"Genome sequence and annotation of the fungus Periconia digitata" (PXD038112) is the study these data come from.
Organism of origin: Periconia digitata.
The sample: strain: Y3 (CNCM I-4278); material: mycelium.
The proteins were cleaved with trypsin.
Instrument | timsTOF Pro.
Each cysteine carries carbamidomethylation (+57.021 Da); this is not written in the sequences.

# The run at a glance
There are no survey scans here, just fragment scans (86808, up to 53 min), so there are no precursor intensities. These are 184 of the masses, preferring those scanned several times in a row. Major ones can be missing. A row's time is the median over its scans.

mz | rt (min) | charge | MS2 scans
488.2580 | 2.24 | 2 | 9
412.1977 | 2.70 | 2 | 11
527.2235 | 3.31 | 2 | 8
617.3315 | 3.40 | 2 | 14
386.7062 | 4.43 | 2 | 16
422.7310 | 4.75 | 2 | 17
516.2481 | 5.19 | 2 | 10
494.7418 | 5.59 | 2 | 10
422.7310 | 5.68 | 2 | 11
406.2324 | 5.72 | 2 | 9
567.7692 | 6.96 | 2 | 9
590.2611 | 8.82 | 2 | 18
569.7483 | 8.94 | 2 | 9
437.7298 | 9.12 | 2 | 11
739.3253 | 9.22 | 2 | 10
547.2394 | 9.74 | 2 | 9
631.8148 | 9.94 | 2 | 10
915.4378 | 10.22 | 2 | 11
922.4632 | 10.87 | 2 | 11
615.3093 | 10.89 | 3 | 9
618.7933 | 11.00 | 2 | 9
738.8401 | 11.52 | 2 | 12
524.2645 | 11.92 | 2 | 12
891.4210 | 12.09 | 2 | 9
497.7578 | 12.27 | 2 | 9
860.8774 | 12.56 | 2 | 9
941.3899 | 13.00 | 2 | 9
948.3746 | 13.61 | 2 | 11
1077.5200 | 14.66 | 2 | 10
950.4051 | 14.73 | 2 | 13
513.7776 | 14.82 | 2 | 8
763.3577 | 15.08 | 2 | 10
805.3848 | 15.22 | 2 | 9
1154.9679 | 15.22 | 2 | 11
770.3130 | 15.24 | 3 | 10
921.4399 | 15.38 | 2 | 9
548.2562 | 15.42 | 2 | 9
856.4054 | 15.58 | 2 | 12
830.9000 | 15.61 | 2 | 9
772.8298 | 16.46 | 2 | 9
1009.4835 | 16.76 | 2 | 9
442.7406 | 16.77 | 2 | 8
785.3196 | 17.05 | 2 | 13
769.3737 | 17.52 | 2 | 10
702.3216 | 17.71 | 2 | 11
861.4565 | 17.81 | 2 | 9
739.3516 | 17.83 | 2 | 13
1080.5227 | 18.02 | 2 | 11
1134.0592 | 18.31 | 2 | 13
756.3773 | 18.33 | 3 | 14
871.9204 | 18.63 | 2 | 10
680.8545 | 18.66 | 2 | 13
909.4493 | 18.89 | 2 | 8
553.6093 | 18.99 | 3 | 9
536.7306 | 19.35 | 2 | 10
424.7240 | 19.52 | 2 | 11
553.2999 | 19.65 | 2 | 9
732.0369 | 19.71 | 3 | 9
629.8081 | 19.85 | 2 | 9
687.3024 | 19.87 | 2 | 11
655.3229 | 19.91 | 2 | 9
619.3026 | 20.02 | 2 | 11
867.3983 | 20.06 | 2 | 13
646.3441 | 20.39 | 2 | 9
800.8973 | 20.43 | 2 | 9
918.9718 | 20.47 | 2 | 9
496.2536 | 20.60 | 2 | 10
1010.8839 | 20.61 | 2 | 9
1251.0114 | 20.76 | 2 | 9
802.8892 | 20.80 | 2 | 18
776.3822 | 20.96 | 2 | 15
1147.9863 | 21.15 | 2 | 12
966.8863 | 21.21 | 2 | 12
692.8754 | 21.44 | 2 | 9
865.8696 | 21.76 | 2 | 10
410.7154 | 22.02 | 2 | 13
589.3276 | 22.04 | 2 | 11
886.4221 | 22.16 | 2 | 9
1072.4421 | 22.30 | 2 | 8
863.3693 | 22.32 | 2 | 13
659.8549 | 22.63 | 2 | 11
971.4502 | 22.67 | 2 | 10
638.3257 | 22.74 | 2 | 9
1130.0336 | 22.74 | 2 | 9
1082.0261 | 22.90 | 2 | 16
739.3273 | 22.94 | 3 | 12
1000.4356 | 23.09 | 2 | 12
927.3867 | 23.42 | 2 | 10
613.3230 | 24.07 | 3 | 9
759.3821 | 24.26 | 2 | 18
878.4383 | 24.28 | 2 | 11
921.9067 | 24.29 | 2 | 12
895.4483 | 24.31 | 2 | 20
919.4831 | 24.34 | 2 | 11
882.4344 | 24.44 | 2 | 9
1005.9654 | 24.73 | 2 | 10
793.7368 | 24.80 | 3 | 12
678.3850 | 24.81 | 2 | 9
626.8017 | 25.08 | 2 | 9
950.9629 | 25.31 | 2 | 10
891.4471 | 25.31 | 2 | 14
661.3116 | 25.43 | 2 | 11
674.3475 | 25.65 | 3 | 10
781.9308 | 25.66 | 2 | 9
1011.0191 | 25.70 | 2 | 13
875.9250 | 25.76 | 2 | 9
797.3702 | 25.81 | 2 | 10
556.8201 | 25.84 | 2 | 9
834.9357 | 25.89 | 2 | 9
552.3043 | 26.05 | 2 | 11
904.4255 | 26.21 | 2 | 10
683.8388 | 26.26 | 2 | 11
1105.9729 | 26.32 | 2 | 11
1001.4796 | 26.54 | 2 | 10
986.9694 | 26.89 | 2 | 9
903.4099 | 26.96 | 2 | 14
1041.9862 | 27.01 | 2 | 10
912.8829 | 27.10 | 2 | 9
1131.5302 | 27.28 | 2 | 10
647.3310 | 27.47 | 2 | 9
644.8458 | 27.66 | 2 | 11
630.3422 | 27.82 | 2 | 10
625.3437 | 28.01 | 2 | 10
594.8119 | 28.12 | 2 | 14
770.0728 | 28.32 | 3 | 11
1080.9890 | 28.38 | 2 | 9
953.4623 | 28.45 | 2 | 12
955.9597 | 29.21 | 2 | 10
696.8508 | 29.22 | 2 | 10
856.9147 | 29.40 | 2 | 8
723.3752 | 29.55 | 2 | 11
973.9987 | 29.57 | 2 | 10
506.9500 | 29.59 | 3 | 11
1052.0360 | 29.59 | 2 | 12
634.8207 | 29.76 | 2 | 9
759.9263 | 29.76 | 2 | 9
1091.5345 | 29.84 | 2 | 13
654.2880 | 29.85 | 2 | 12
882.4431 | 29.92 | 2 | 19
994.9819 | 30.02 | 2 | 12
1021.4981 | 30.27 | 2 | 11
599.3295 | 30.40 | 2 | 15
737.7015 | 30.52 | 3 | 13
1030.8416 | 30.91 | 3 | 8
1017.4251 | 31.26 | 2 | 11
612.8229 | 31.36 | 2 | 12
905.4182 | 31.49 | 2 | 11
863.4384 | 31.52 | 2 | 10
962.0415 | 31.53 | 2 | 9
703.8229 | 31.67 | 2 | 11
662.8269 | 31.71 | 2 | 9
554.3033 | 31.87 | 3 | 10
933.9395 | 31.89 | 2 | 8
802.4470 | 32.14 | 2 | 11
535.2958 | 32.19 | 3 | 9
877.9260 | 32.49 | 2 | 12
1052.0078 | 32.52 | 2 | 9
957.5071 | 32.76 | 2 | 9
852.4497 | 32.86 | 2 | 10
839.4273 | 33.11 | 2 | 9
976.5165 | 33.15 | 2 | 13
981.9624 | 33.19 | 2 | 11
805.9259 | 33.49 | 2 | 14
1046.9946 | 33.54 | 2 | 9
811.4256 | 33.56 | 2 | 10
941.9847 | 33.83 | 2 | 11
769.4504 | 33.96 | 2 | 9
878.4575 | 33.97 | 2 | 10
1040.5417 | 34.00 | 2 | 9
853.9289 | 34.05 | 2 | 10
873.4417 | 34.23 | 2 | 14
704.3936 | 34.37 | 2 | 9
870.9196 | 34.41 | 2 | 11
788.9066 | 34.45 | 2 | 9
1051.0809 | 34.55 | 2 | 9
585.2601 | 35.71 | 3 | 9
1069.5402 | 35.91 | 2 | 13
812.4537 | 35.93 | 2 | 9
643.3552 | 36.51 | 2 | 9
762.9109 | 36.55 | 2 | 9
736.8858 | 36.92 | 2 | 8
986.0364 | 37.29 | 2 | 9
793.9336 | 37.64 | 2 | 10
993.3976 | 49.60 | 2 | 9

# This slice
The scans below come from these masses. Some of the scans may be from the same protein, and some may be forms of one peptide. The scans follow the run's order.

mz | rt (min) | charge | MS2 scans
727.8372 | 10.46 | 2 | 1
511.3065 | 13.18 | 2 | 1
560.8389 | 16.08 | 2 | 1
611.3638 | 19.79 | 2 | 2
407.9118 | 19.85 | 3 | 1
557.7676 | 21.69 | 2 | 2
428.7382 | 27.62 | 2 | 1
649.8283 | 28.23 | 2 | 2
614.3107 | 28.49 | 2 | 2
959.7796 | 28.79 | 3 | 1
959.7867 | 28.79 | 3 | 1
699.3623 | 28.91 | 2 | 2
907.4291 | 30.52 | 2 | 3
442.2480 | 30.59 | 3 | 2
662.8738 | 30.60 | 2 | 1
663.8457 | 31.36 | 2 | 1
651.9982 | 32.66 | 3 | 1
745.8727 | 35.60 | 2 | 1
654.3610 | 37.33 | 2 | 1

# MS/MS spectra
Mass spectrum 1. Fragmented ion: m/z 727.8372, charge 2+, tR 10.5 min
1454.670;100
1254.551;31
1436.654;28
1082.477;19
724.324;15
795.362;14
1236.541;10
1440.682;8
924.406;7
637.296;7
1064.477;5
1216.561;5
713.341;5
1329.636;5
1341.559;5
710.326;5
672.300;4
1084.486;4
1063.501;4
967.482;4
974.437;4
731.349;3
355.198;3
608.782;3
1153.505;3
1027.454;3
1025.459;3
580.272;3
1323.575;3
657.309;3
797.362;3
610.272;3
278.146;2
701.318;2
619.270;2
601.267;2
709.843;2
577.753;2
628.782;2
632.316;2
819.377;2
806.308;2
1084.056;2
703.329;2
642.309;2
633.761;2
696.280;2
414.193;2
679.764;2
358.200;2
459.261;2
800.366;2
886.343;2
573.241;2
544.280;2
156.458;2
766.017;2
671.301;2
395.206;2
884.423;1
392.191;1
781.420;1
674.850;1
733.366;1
Marked peaks:
y(3) +NMK	392.191
y(5) +TS	580.272
y(6) +G	637.296
y(7) +S	724.324
y(8) +A	795.362
y(9) +E	924.406
y(10) +T	1025.459
y(11) +G	1082.477
y(12) +A	1153.505
y(13) +T	1254.551
y(14)^2 +S	671.301
b(8)	731.349
b(12)	1063.501
y(11)-18	1064.477
y(13)-18	1236.541
y(13)-17^2	619.270
y(14)-18	1323.575
b(4)-18	355.198
b(7)-18	642.309
b(8)-18	713.341
b(9)-18	800.366
p	1454.670
Match: ISTAGTEASGTSNMK [99%]
Source protein: Alpha-1,4 glucan phosphorylase (PDIGIT_LOCUS213, A0A9W4XCY4)

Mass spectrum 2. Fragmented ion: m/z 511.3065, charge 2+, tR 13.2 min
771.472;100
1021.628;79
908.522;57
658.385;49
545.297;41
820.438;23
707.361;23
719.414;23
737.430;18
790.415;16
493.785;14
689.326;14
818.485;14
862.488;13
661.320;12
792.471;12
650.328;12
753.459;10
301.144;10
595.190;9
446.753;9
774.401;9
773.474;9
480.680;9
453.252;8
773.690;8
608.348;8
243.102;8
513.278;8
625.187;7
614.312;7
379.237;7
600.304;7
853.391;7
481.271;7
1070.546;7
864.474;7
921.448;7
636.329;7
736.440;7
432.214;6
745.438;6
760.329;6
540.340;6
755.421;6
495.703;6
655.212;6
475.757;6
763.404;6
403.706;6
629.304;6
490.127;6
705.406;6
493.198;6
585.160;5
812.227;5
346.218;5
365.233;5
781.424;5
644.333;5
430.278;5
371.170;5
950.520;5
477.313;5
Marked peaks:
y(5)	545.297
y(6) +I	658.385
y(7) +L	771.472
y(8) +H	908.522
b(4)	477.313
b(6) +NQ	719.414
b(7) +V	818.485
b(3)-18	346.218
Match: IHLINQVGK [95%]
Source protein: Alpha-1,4 glucan phosphorylase (PDIGIT_LOCUS213, A0A9W4XCY4)

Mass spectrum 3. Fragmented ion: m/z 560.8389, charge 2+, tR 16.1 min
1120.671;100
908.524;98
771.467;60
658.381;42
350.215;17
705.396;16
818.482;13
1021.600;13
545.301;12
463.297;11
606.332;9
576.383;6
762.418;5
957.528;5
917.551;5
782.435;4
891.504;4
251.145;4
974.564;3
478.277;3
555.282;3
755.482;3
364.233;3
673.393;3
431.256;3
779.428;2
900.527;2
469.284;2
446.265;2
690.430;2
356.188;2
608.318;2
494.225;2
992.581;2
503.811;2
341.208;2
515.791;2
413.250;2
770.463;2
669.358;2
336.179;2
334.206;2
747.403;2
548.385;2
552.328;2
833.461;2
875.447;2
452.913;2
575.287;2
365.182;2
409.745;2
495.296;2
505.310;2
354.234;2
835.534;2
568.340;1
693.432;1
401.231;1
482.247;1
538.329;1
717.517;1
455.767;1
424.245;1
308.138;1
Against scan 2, this peptide measures about 99.06 Da heavier. Shared peaks include scan 2's y(5), y(6), y(7) and y(8). Moved by the same mass: scan 2's b(4) to 576.383 (b(5) here), b(6) to 818.482 (b(7) here), b(7) to 917.551 (b(8) here).
Marked peaks:
y(4)	431.256
y(5) +N	545.301
y(6) +I	658.381
y(7) +L	771.467
y(8) +H	908.524
y(9) +I	1021.600
b(3) +VIH	350.215
b(4) +L	463.297
b(5) +I	576.383
b(6) +N	690.430
b(7) +Q	818.482
b(7)^2	409.745
b(8) +V	917.551
b(9) +G	974.564
y(4)-18	413.250
y(8)-17	891.504
b(6)-17	673.393
b(7)-17^2	401.231
b(8)-17	900.527
a(5)	548.385
p-17^2	552.328
p	1120.671
int INQ	356.188
int IHL	364.233
int HLIN	478.277
Match: VIHLINQVGK [99%]
Source protein: Alpha-1,4 glucan phosphorylase (PDIGIT_LOCUS213, A0A9W4XCY4)

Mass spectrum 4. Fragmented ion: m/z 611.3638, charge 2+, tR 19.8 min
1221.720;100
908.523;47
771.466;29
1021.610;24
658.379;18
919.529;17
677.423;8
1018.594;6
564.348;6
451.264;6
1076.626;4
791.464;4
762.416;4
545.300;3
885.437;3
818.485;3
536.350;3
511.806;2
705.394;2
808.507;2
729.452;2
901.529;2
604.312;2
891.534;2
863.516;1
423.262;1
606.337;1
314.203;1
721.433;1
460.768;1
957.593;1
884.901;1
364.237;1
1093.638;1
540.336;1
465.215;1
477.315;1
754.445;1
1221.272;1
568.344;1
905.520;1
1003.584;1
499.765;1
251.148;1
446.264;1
Compared with scan 3, this peptide measures about 101.05 Da heavier. Recurring here: that scan's y(5), y(6), y(7), y(8) and y(9). Moved by the same mass: that scan's b(3) to 451.264 (b(4) here), b(4) to 564.348 (b(5) here), b(5) to 677.423 (b(6) here), b(6) to 791.464 (b(7) here), b(7) to 919.529 (b(8) here).
Marked peaks:
y(5)	545.300
y(6) +I	658.379
y(7) +L	771.466
y(8) +H	908.523
y(9) +I	1021.610
b(3) +TVI	314.203
b(4) +H	451.264
b(5) +L	564.348
b(6) +I	677.423
b(7) +N	791.464
b(8) +Q	919.529
b(9) +V	1018.594
y(7)-17	754.445
b(8)-18	901.529
a(5)	536.350
a(8)	891.534
p	1221.720
int IH	251.148
int IHLI	477.315
Match: TVIHLINQVGK [99%]
Source protein: Alpha-1,4 glucan phosphorylase (PDIGIT_LOCUS213, A0A9W4XCY4)

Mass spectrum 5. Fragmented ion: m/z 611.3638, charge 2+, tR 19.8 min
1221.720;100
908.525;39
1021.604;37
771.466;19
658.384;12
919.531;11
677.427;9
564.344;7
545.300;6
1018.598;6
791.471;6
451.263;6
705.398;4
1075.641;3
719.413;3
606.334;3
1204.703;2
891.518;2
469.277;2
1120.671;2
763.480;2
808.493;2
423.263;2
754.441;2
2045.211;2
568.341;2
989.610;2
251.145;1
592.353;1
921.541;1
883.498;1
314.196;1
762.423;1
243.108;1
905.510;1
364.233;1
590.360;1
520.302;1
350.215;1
Same precursor as scan 4 and at about the same time. The peaks in common include that scan's b(7), b(8), b(9), y(5), y(6), y(7), y(8) and y(9).
Marked peaks:
y(5)	545.300
y(6) +I	658.384
y(7) +L	771.466
y(8) +H	908.525
y(9) +I	1021.604
y(10) +V	1120.671
b(4)	451.263
b(5) +L	564.344
b(6) +I	677.427
b(7) +N	791.471
b(8) +Q	919.531
b(9) +V	1018.598
y(7)-17	754.441
a(7)	763.480
p	1221.720
int NQ	243.108
int VIH	350.215
int IHL	364.233
int LINQ	469.277
Match: TVIHLINQVGK [99%]
Source protein: Alpha-1,4 glucan phosphorylase (PDIGIT_LOCUS213, A0A9W4XCY4)

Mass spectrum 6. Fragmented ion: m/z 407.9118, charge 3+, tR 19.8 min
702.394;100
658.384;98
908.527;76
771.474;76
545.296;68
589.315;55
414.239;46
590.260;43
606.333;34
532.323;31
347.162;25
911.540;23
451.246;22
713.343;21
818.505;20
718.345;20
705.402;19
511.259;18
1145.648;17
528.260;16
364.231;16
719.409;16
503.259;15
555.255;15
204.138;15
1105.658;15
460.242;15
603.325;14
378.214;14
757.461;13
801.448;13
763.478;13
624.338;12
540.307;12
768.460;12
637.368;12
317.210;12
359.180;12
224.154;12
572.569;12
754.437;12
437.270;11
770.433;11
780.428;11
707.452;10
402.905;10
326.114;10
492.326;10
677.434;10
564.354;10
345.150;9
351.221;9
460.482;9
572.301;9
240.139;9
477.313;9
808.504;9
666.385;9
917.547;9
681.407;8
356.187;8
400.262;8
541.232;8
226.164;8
The same neutral mass as scan 4, in a different charge state and at about the same time. Shared peaks include scan 4's b(5), b(6), y(5), y(6), y(7) and y(8).
Marked peaks:
y(2) +GK	204.138
y(5) +NQV	545.296
y(6) +I	658.384
y(7) +L	771.474
y(8) +H	908.527
b(5)	564.354
b(6) +I	677.434
y(4)-17	414.239
y(7)-17	754.437
int IHL	364.231
Match: TVIHLINQVGK [98%]
Source protein: Alpha-1,4 glucan phosphorylase (PDIGIT_LOCUS213, A0A9W4XCY4)

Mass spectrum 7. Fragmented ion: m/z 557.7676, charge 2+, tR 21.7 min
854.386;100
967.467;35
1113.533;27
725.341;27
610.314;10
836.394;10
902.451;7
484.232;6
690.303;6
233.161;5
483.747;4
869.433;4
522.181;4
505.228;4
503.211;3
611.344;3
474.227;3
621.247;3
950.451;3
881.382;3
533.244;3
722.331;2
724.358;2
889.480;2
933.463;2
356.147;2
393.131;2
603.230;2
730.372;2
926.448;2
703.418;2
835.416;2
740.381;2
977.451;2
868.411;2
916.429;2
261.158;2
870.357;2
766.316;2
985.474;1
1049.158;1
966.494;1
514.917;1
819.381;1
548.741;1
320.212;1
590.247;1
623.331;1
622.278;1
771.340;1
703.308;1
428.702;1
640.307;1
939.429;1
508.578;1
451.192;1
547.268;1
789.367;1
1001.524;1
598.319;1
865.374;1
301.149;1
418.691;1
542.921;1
Marked peaks:
y(5)	610.314
y(6) +D	725.341
y(7) +E	854.386
y(8) +L	967.467
y(8)^2	484.232
b(2) +FL	261.158
b(4) +ED	505.228
y(7)-18^2	418.691
y(8)-17	950.451
a(2)	233.161
int NVS	301.149
int EDYN	522.181
Match: FLEDYNVSK [90%]
Source protein: Alpha-1,4 glucan phosphorylase (PDIGIT_LOCUS213, A0A9W4XCY4)

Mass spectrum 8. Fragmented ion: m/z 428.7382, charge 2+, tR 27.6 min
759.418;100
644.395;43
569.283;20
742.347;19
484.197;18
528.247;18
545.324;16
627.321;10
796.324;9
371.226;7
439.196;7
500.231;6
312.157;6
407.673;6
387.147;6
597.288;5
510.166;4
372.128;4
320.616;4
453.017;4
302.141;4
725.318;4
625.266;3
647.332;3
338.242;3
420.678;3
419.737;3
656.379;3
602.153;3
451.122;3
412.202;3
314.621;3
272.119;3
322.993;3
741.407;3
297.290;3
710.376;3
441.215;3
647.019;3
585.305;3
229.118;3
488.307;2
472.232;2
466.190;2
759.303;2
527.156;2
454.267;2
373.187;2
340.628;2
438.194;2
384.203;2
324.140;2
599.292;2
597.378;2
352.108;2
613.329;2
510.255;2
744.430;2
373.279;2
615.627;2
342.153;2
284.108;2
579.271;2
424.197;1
Marked peaks:
y(3) +LLK	373.279
y(4) +D	488.307
y(5) +G	545.324
y(6) +V	644.395
y(7) +D	759.418
b(3) +PDV	312.157
b(5) +GD	484.197
b(6) +L	597.288
b(7) +L	710.376
y(7)-18	741.407
b(5)-18	466.190
b(6)-18	579.271
p-18^2	419.737
int DL	229.118
int DVGD	387.147
Match: PDVGDLLK [99%]
Source protein: Alpha-1,4 glucan phosphorylase (PDIGIT_LOCUS213, A0A9W4XCY4)

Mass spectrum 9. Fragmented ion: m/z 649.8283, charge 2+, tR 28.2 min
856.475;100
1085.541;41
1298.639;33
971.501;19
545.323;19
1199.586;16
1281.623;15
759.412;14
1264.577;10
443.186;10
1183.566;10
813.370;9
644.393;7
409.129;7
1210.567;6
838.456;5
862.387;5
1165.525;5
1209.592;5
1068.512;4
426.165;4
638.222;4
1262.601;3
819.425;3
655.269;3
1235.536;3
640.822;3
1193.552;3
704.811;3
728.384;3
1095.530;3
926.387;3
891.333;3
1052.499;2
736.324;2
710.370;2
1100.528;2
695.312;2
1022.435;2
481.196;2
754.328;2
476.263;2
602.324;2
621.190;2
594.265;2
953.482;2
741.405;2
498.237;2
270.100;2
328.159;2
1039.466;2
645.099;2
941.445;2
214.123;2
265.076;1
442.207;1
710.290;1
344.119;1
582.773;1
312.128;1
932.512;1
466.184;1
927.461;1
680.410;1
Against scan 8, the neutral mass is about 442.18 Da heavier. Recurring here: scan 8's y(5), y(6) and y(7). Moved by the same mass: scan 8's b(3) to 754.328 (b(7) here), b(5) to 926.387 (b(9) here), b(6) to 1039.466 (b(10) here).
Marked peaks:
y(5)	545.323
y(6) +V	644.393
y(7) +D	759.412
y(8) +P	856.475
y(9) +D	971.501
y(10) +N	1085.541
y(11) +N	1199.586
b(3) +VNN	328.159
b(4) +D	443.186
b(6) +PD	655.269
b(7) +V	754.328
b(9) +GD	926.387
b(10) +L	1039.466
y(7)-18	741.405
y(8)-18	838.456
y(9)-18	953.482
y(10)-17	1068.512
b(4)-17	426.165
b(7)-18	736.324
b(10)-17	1022.435
p-18^2	640.822
int NND	344.119
Match: VNNDPDVGDLLK [99%]
Source protein: Alpha-1,4 glucan phosphorylase (PDIGIT_LOCUS213, A0A9W4XCY4)

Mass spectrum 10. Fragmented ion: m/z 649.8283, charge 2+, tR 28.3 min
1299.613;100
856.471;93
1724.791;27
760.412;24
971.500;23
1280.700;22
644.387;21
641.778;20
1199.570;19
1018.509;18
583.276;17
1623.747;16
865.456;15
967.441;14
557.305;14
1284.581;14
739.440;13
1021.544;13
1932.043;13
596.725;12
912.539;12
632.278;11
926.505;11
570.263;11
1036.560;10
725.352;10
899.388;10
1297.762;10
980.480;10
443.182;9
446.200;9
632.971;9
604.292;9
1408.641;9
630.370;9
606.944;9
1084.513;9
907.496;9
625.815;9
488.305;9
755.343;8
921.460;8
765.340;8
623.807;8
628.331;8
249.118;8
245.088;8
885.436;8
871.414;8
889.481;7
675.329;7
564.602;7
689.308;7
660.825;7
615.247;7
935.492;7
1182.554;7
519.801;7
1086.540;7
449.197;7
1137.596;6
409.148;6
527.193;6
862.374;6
Same precursor as scan 9 and at about the same time. Shared peaks include that scan's b(4), y(6), y(8), y(9) and y(11).
Marked peaks:
y(4)	488.305
y(6) +VG	644.387
y(8) +PD	856.471
y(9) +D	971.500
y(11) +NN	1199.570
b(4)	443.182
y(11)-17	1182.554
Match: VNNDPDVGDLLK [85%]
Source protein: Alpha-1,4 glucan phosphorylase (PDIGIT_LOCUS213, A0A9W4XCY4)

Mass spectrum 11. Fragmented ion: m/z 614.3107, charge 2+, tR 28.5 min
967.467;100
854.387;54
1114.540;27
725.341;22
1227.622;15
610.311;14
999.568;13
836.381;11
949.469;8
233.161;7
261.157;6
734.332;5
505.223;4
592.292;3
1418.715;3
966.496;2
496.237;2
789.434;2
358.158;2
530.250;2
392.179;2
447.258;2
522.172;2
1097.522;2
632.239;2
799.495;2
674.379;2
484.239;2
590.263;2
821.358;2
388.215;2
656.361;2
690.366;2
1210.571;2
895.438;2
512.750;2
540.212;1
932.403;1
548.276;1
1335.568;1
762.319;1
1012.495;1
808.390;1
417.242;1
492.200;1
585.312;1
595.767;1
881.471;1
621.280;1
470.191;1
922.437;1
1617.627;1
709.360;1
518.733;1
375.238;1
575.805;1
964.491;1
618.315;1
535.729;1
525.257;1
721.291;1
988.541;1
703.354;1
Relative to scan 7, this peptide measures about 113.09 Da heavier. Recurring here: that scan's y(5), y(6), y(7), y(8) and y(8)^2. Moved by the same mass: that scan's b(4) to 618.315 (b(5) here).
Marked peaks:
y(4)	447.258
y(5) +Y	610.311
y(6) +D	725.341
y(7) +E	854.387
y(8) +L	967.467
y(8)^2	484.239
y(9) +F	1114.540
b(2) +IF	261.157
b(5) +LED	618.315
y(7)-18	836.381
y(8)-18	949.469
y(9)-17	1097.522
a(2)	233.161
p	1227.622
int LED	358.158
Match: IFLEDYNVSK [99%]
Source protein: Alpha-1,4 glucan phosphorylase (PDIGIT_LOCUS213, A0A9W4XCY4)

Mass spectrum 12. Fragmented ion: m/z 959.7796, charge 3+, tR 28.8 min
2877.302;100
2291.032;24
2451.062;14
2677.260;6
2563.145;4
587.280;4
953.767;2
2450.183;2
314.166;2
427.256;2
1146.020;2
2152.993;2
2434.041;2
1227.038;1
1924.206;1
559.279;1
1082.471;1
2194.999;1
Marked peaks:
y(11)	1082.471
y(23)	2291.032
y(23)^2	1146.020
y(24) +C	2451.062
y(26) +II	2677.260
b(3) +AEI	314.166
b(4) +I	427.256
b(5) +C	587.280
y(24)-17	2434.041
p-18^3	953.767
p	2877.302
Match: AEIICPASDISEHISTAGTEASGTSNMK [60%]
Source protein: Alpha-1,4 glucan phosphorylase (PDIGIT_LOCUS213, A0A9W4XCY4), if the peptide is right

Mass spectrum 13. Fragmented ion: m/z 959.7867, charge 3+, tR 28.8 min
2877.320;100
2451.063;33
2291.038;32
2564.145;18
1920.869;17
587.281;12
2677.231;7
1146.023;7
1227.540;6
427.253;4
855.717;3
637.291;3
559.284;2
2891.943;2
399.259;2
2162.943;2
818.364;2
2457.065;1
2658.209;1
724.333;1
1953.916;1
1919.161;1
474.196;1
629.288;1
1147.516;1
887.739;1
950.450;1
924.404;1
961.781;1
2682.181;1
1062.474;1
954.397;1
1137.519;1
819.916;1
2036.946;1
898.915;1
Relative to scan 1, the neutral mass is about 1422.68 Da heavier. The peaks in common include scan 1's y(6), y(7) and y(9). Moved by the same mass: that scan's y(13) to 2677.231 (y(26) here).
Marked peaks:
y(6)	637.291
y(7) +S	724.333
y(9) +EA	924.404
y(19)	1920.869
y(23)	2291.038
y(23)^2	1146.023
y(24) +C	2451.063
y(25) +I	2564.145
y(26) +I	2677.231
b(4)	427.253
b(5) +C	587.281
b(19)	1953.916
y(23)-17^2	1137.519
a(4)	399.259
a(5)	559.284
p	2877.320
Match: AEIICPASDISEHISTAGTEASGTSNMK [90%]
Source protein: Alpha-1,4 glucan phosphorylase (PDIGIT_LOCUS213, A0A9W4XCY4)

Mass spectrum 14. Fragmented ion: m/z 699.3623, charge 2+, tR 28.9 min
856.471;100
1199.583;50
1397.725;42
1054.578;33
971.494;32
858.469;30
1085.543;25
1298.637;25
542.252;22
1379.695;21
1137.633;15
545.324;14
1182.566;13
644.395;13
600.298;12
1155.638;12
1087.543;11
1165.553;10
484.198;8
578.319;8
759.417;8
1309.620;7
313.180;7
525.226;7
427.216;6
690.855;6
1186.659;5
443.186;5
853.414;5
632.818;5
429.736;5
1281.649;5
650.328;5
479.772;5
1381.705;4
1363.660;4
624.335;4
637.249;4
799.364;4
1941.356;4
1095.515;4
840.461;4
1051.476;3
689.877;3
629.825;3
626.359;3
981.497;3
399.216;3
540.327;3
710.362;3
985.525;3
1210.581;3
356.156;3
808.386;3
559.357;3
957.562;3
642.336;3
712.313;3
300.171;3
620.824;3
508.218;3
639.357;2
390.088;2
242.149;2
Against scan 9, this peptide measures about 99.07 Da heavier. The peaks in common include that scan's y(5), y(6), y(7), y(8), y(9), y(10) and y(11). Moved by the same mass: that scan's b(4) to 542.252 (b(5) here), b(7) to 853.414 (b(8) here).
Marked peaks:
y(5)	545.324
y(6) +V	644.395
y(7) +D	759.417
y(8) +P	856.471
y(9) +D	971.494
y(10) +N	1085.543
y(11) +N	1199.583
y(11)^2	600.298
y(12) +V	1298.637
b(3) +VVN	313.180
b(5) +ND	542.252
b(8) +PDV	853.414
y(11)-17	1182.566
b(5)-17	525.226
p-17^2	690.855
p	1397.725
int VNND	443.186
int PDVGD	484.198
Match: VVNNDPDVGDLLK [99%]
Source protein: Alpha-1,4 glucan phosphorylase (PDIGIT_LOCUS213, A0A9W4XCY4)

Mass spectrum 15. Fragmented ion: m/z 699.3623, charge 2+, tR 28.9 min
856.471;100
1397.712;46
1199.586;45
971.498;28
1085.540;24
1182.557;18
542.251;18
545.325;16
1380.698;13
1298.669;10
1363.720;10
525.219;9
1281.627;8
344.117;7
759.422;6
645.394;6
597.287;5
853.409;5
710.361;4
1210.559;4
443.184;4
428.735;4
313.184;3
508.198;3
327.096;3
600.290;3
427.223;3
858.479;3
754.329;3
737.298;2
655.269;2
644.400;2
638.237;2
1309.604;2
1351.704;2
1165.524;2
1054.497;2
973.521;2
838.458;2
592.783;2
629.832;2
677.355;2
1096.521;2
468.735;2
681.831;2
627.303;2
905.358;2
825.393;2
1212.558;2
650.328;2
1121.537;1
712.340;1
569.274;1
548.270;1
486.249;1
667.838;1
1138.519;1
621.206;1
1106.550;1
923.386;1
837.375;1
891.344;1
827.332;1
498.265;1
Same precursor as scan 14 and at about the same time. Recurring here: scan 14's y(5), y(6), y(7), y(8), y(9), y(10), y(11) and y(11)^2.
Marked peaks:
y(5)	545.325
y(6) +V	644.400
y(7) +D	759.422
y(8) +P	856.471
y(8)^2	428.735
y(9) +D	971.498
y(9)^2	486.249
y(10) +N	1085.540
y(11) +N	1199.586
y(11)^2	600.290
y(12) +V	1298.669
b(3) +VVN	313.184
b(4) +N	427.223
b(5) +D	542.251
b(7) +PD	754.329
b(8) +V	853.409
b(11) +GDL	1138.519
y(8)-18	838.458
y(11)-17	1182.557
y(12)-17	1281.627
b(5)-17	525.219
b(7)-17	737.298
p	1397.712
int NND	344.117
int VNND	443.184
int PDVGDL	597.287
Match: VVNNDPDVGDLLK [99%]
Source protein: Alpha-1,4 glucan phosphorylase (PDIGIT_LOCUS213, A0A9W4XCY4)

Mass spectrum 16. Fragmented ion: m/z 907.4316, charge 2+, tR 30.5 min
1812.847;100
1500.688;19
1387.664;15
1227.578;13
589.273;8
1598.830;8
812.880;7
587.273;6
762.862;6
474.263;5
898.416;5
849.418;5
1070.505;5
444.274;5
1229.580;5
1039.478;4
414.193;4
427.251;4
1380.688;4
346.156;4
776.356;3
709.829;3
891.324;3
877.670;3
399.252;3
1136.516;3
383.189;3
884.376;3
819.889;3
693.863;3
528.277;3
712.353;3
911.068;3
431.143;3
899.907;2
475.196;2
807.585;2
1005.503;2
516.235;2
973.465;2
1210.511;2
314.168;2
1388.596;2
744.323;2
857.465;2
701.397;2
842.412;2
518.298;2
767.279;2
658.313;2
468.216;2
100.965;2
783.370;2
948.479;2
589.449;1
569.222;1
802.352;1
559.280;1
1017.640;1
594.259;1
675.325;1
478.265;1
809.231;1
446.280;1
Against scan 13, this peptide measures about 1063.49 Da lighter. The peaks in common include that scan's b(4) and b(5). Moved by the same mass: scan 13's y(25) to 1500.688 (y(14) here).
Marked peaks:
y(5)	528.277
y(12)	1227.578
y(14) +IC	1500.688
b(3) +AEI	314.168
b(4) +I	427.251
b(5) +C	587.273
b(8) +PAS	842.412
b(10) +DI	1070.505
p-18^2	898.416
Match: AEIICPASDISEHISTA [80%]
Source protein: Alpha-1,4 glucan phosphorylase (PDIGIT_LOCUS213, A0A9W4XCY4), if the peptide is right

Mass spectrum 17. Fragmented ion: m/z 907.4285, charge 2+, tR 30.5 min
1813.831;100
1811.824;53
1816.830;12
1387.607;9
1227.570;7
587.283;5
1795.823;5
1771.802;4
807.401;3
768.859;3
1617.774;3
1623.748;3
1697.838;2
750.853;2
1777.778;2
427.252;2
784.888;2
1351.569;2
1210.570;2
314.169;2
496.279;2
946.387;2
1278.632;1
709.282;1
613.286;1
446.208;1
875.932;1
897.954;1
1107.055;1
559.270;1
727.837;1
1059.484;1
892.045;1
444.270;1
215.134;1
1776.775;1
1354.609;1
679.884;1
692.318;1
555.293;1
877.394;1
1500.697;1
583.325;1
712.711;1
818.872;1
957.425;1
Marked peaks:
y(10)	1059.484
y(12) +PA	1227.570
y(13) +C	1387.607
y(14) +I	1500.697
y(14)^2	750.853
y(15)^2 +I	807.401
b(3) +AEI	314.169
b(4) +I	427.252
b(5) +C	587.283
b(9)	957.425
b(14)^2	768.859
b(15) +S	1623.748
Match: AEIICPASDISEHISTA [99%]
Source protein: Alpha-1,4 glucan phosphorylase (PDIGIT_LOCUS213, A0A9W4XCY4)

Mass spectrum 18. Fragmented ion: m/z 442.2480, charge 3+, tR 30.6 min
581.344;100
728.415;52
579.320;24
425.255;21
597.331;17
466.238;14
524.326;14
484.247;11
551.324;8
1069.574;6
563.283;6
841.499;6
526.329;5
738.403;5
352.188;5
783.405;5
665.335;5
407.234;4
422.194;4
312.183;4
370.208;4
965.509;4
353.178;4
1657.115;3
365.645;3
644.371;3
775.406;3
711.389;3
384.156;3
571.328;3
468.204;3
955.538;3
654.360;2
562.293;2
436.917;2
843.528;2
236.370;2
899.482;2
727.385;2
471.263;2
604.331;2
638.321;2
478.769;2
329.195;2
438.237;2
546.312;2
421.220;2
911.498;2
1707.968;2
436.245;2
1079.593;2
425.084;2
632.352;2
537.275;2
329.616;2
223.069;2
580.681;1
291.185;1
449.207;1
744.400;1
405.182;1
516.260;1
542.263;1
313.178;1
Marked peaks:
y(3) +IHR	425.255
y(4) +V	524.326
y(5) +G	581.344
y(6) +F	728.415
y(7) +I	841.499
y(8) +N	955.538
b(3) +QQL	370.208
b(4) +N	484.247
b(5) +I	597.331
b(6) +F	744.400
y(6)-17	711.389
b(3)-17	353.178
b(4)-18	466.238
b(5)-18	579.320
b(7)-18	783.405
p-18^3	436.245
int GVIH	407.234
Match: QQLNIFGVIHR [99%]
Source protein: Alpha-1,4 glucan phosphorylase (PDIGIT_LOCUS213, A0A9W4XCY4)

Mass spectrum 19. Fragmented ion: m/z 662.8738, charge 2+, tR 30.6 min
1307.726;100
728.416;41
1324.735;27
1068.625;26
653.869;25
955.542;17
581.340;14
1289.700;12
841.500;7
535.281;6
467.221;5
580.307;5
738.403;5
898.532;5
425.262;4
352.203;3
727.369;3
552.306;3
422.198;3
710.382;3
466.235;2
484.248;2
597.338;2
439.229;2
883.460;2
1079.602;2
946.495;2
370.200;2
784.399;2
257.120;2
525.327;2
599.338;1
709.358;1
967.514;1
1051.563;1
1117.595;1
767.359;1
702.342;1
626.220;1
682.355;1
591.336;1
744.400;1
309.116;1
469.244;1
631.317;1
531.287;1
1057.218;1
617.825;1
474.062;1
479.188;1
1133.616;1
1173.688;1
Same neutral mass as scan 18, at another charge and at about the same time. The peaks in common include that scan's b(4), b(5), b(6), y(3), y(6), y(7) and y(8).
Marked peaks:
y(3) +IHR	425.262
y(6) +FGV	728.416
y(7) +I	841.500
y(8) +N	955.542
y(9) +L	1068.625
b(2) +QQ	257.120
b(4) +LN	484.248
b(5) +I	597.338
b(6) +F	744.400
b(4)-18	466.235
b(4)-17	467.221
b(5)-17	580.307
b(6)-17	727.369
b(7)-17	784.399
b(8)-17	883.460
p-18^2	653.869
p	1324.735
Match: QQLNIFGVIHR [99%]
Source protein: Alpha-1,4 glucan phosphorylase (PDIGIT_LOCUS213, A0A9W4XCY4)

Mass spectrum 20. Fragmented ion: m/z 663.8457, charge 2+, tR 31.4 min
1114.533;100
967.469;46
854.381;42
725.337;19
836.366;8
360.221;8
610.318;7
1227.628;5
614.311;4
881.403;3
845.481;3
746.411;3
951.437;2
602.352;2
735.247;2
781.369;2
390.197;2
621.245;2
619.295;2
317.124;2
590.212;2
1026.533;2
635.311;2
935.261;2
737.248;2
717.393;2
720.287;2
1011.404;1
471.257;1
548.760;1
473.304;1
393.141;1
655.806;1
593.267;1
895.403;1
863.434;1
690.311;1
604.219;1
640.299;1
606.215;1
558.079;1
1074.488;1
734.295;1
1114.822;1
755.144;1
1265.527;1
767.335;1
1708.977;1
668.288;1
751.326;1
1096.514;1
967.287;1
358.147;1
Relative to scan 11, this peptide measures about 99.07 Da heavier. Shared peaks include scan 11's y(5), y(6), y(7), y(8) and y(9). Moved by the same mass: scan 11's b(2) to 360.221 (b(3) here), b(5) to 717.393 (b(6) here).
Marked peaks:
y(5)	610.318
y(6) +D	725.337
y(7) +E	854.381
y(8) +L	967.469
y(9) +F	1114.533
y(10) +I	1227.628
y(10)^2	614.311
b(3) +VIF	360.221
b(4) +L	473.304
b(5) +E	602.352
b(6) +D	717.393
y(7)-18	836.366
y(9)-18	1096.514
y(9)-18^2	548.760
int FLE	390.197
Match: VIFLEDYNVSK [99%]
Source protein: Alpha-1,4 glucan phosphorylase (PDIGIT_LOCUS213, A0A9W4XCY4)

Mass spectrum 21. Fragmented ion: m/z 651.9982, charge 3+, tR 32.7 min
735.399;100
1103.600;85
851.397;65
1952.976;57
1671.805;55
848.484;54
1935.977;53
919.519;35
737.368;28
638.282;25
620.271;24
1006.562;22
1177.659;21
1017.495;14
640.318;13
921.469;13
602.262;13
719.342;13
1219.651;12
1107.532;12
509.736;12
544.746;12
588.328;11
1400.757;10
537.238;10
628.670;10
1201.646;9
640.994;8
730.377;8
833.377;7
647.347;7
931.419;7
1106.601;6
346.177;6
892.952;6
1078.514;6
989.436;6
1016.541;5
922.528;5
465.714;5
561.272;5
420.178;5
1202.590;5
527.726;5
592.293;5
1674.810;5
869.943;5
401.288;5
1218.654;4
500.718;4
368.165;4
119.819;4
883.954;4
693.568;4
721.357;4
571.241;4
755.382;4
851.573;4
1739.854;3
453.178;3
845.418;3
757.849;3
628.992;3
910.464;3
Marked peaks:
y(5)	588.328
y(6) +F	735.399
y(7) +L	848.484
y(8) +A	919.519
y(9) +S	1006.562
y(10) +P	1103.600
b(5)	537.238
b(6) +T	638.282
b(8) +VN	851.397
b(6)-18	620.271
b(7)-18	719.342
b(8)-18	833.377
b(9)-17	931.419
b(10)-17^2	509.736
Match: EHNGVTVNPSALFDVQVK [99%]
Source protein: Alpha-1,4 glucan phosphorylase (PDIGIT_LOCUS213, A0A9W4XCY4)

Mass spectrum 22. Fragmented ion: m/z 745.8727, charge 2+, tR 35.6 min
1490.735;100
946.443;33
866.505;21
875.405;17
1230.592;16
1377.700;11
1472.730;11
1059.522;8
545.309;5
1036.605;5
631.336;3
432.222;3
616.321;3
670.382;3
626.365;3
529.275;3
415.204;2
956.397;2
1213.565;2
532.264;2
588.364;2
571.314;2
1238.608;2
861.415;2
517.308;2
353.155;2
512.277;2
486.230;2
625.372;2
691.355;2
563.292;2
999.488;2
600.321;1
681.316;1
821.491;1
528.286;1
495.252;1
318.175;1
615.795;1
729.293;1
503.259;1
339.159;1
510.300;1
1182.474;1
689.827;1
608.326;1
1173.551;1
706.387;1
Marked peaks:
y(4)	532.264
y(5) +V	631.336
y(7) +ED	875.405
y(8) +A	946.443
y(9) +L	1059.522
y(10) +N	1173.551
y(11) +G	1230.592
y(11)^2	615.795
b(3) +LFG	318.175
b(4) +N	432.222
b(5) +L	545.309
y(11)-17	1213.565
b(5)-17	528.286
a(5)	517.308
p	1490.735
Match: LFGNLAEDVDELR [99%]
Source protein: Alpha-1,4 glucan phosphorylase (PDIGIT_LOCUS213, A0A9W4XCY4)

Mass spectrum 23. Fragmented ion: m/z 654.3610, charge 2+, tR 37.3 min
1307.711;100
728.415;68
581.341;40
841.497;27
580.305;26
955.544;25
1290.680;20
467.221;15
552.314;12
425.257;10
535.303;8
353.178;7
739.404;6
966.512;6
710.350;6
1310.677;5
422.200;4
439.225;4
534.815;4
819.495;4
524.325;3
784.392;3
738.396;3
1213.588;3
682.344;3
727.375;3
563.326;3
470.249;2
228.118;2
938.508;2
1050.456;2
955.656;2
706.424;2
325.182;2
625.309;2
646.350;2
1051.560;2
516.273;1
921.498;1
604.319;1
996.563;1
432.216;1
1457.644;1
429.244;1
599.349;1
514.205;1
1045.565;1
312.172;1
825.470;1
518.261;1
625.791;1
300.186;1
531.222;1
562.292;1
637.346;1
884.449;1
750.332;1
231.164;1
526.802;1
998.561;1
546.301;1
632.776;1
Relative to scan 18, this peptide measures about 17.01 Da lighter. Shared peaks include scan 18's y(3), y(4), y(5), y(6), y(7) and y(8). Shifted by that mass: scan 18's b(4) to 467.221, b(5) to 580.305, b(6) to 727.375.
Marked peaks:
y(2) +HR	312.172
y(3) +I	425.257
y(4) +V	524.325
y(5) +G	581.341
y(6) +F	728.415
y(7) +I	841.497
y(8) +N	955.544
y(9)^2 +L	534.815
b(3) +(pyro)-QQL	353.178
b(4) +N	467.221
b(5) +I	580.305
b(6) +F	727.375
b(7) +G	784.392
y(8)-17	938.508
b(5)-18	562.292
b(6)-17	710.350
a(3)	325.182
a(4)	439.225
p	1307.711
Match: (pyro)-QQLNIFGVIHR [99%]
Source protein: Alpha-1,4 glucan phosphorylase (PDIGIT_LOCUS213, A0A9W4XCY4)

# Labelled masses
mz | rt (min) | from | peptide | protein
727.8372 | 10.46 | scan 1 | ISTAGTEASGTSNMK | Alpha-1,4 glucan phosphorylase (A0A9W4XCY4)
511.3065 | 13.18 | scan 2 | IHLINQVGK | Alpha-1,4 glucan phosphorylase (A0A9W4XCY4)
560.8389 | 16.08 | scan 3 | VIHLINQVGK | Alpha-1,4 glucan phosphorylase (A0A9W4XCY4)
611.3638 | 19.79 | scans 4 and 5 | TVIHLINQVGK | Alpha-1,4 glucan phosphorylase (A0A9W4XCY4)
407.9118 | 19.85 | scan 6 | TVIHLINQVGK | Alpha-1,4 glucan phosphorylase (A0A9W4XCY4)
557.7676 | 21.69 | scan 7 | FLEDYNVSK | Alpha-1,4 glucan phosphorylase (A0A9W4XCY4)
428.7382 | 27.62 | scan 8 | PDVGDLLK | Alpha-1,4 glucan phosphorylase (A0A9W4XCY4)
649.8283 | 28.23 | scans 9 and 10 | VNNDPDVGDLLK | Alpha-1,4 glucan phosphorylase (A0A9W4XCY4)
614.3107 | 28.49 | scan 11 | IFLEDYNVSK | Alpha-1,4 glucan phosphorylase (A0A9W4XCY4)
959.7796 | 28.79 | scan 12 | AEIICPASDISEHISTAGTEASGTSNMK (uncertain) | Alpha-1,4 glucan phosphorylase (A0A9W4XCY4), if the peptide is right
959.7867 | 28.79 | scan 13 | AEIICPASDISEHISTAGTEASGTSNMK | Alpha-1,4 glucan phosphorylase (A0A9W4XCY4)
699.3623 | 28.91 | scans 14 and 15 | VVNNDPDVGDLLK | Alpha-1,4 glucan phosphorylase (A0A9W4XCY4)
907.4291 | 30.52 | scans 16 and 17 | AEIICPASDISEHISTA | Alpha-1,4 glucan phosphorylase (A0A9W4XCY4)
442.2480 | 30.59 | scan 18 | QQLNIFGVIHR | Alpha-1,4 glucan phosphorylase (A0A9W4XCY4)
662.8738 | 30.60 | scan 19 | QQLNIFGVIHR | Alpha-1,4 glucan phosphorylase (A0A9W4XCY4)
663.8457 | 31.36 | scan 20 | VIFLEDYNVSK | Alpha-1,4 glucan phosphorylase (A0A9W4XCY4)
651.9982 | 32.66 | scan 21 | EHNGVTVNPSALFDVQVK | Alpha-1,4 glucan phosphorylase (A0A9W4XCY4)
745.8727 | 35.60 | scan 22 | LFGNLAEDVDELR | Alpha-1,4 glucan phosphorylase (A0A9W4XCY4)
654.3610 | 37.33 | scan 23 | (pyro)-QQLNIFGVIHR | Alpha-1,4 glucan phosphorylase (A0A9W4XCY4)

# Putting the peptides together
- Scans 1, 2, 3, 4, 5, 6, 7, 8, 9, 10, 11, 13, 14, 15, 17, 18, 19, 20, 21, 22 and 23: 15 peptides of Alpha-1,4 glucan phosphorylase (PDIGIT_LOCUS213, A0A9W4XCY4). These scans cover residues 603-620, 628-638, 673-735 and 765-777 of its 891 residues. Scans 12 and 16 may belong here too.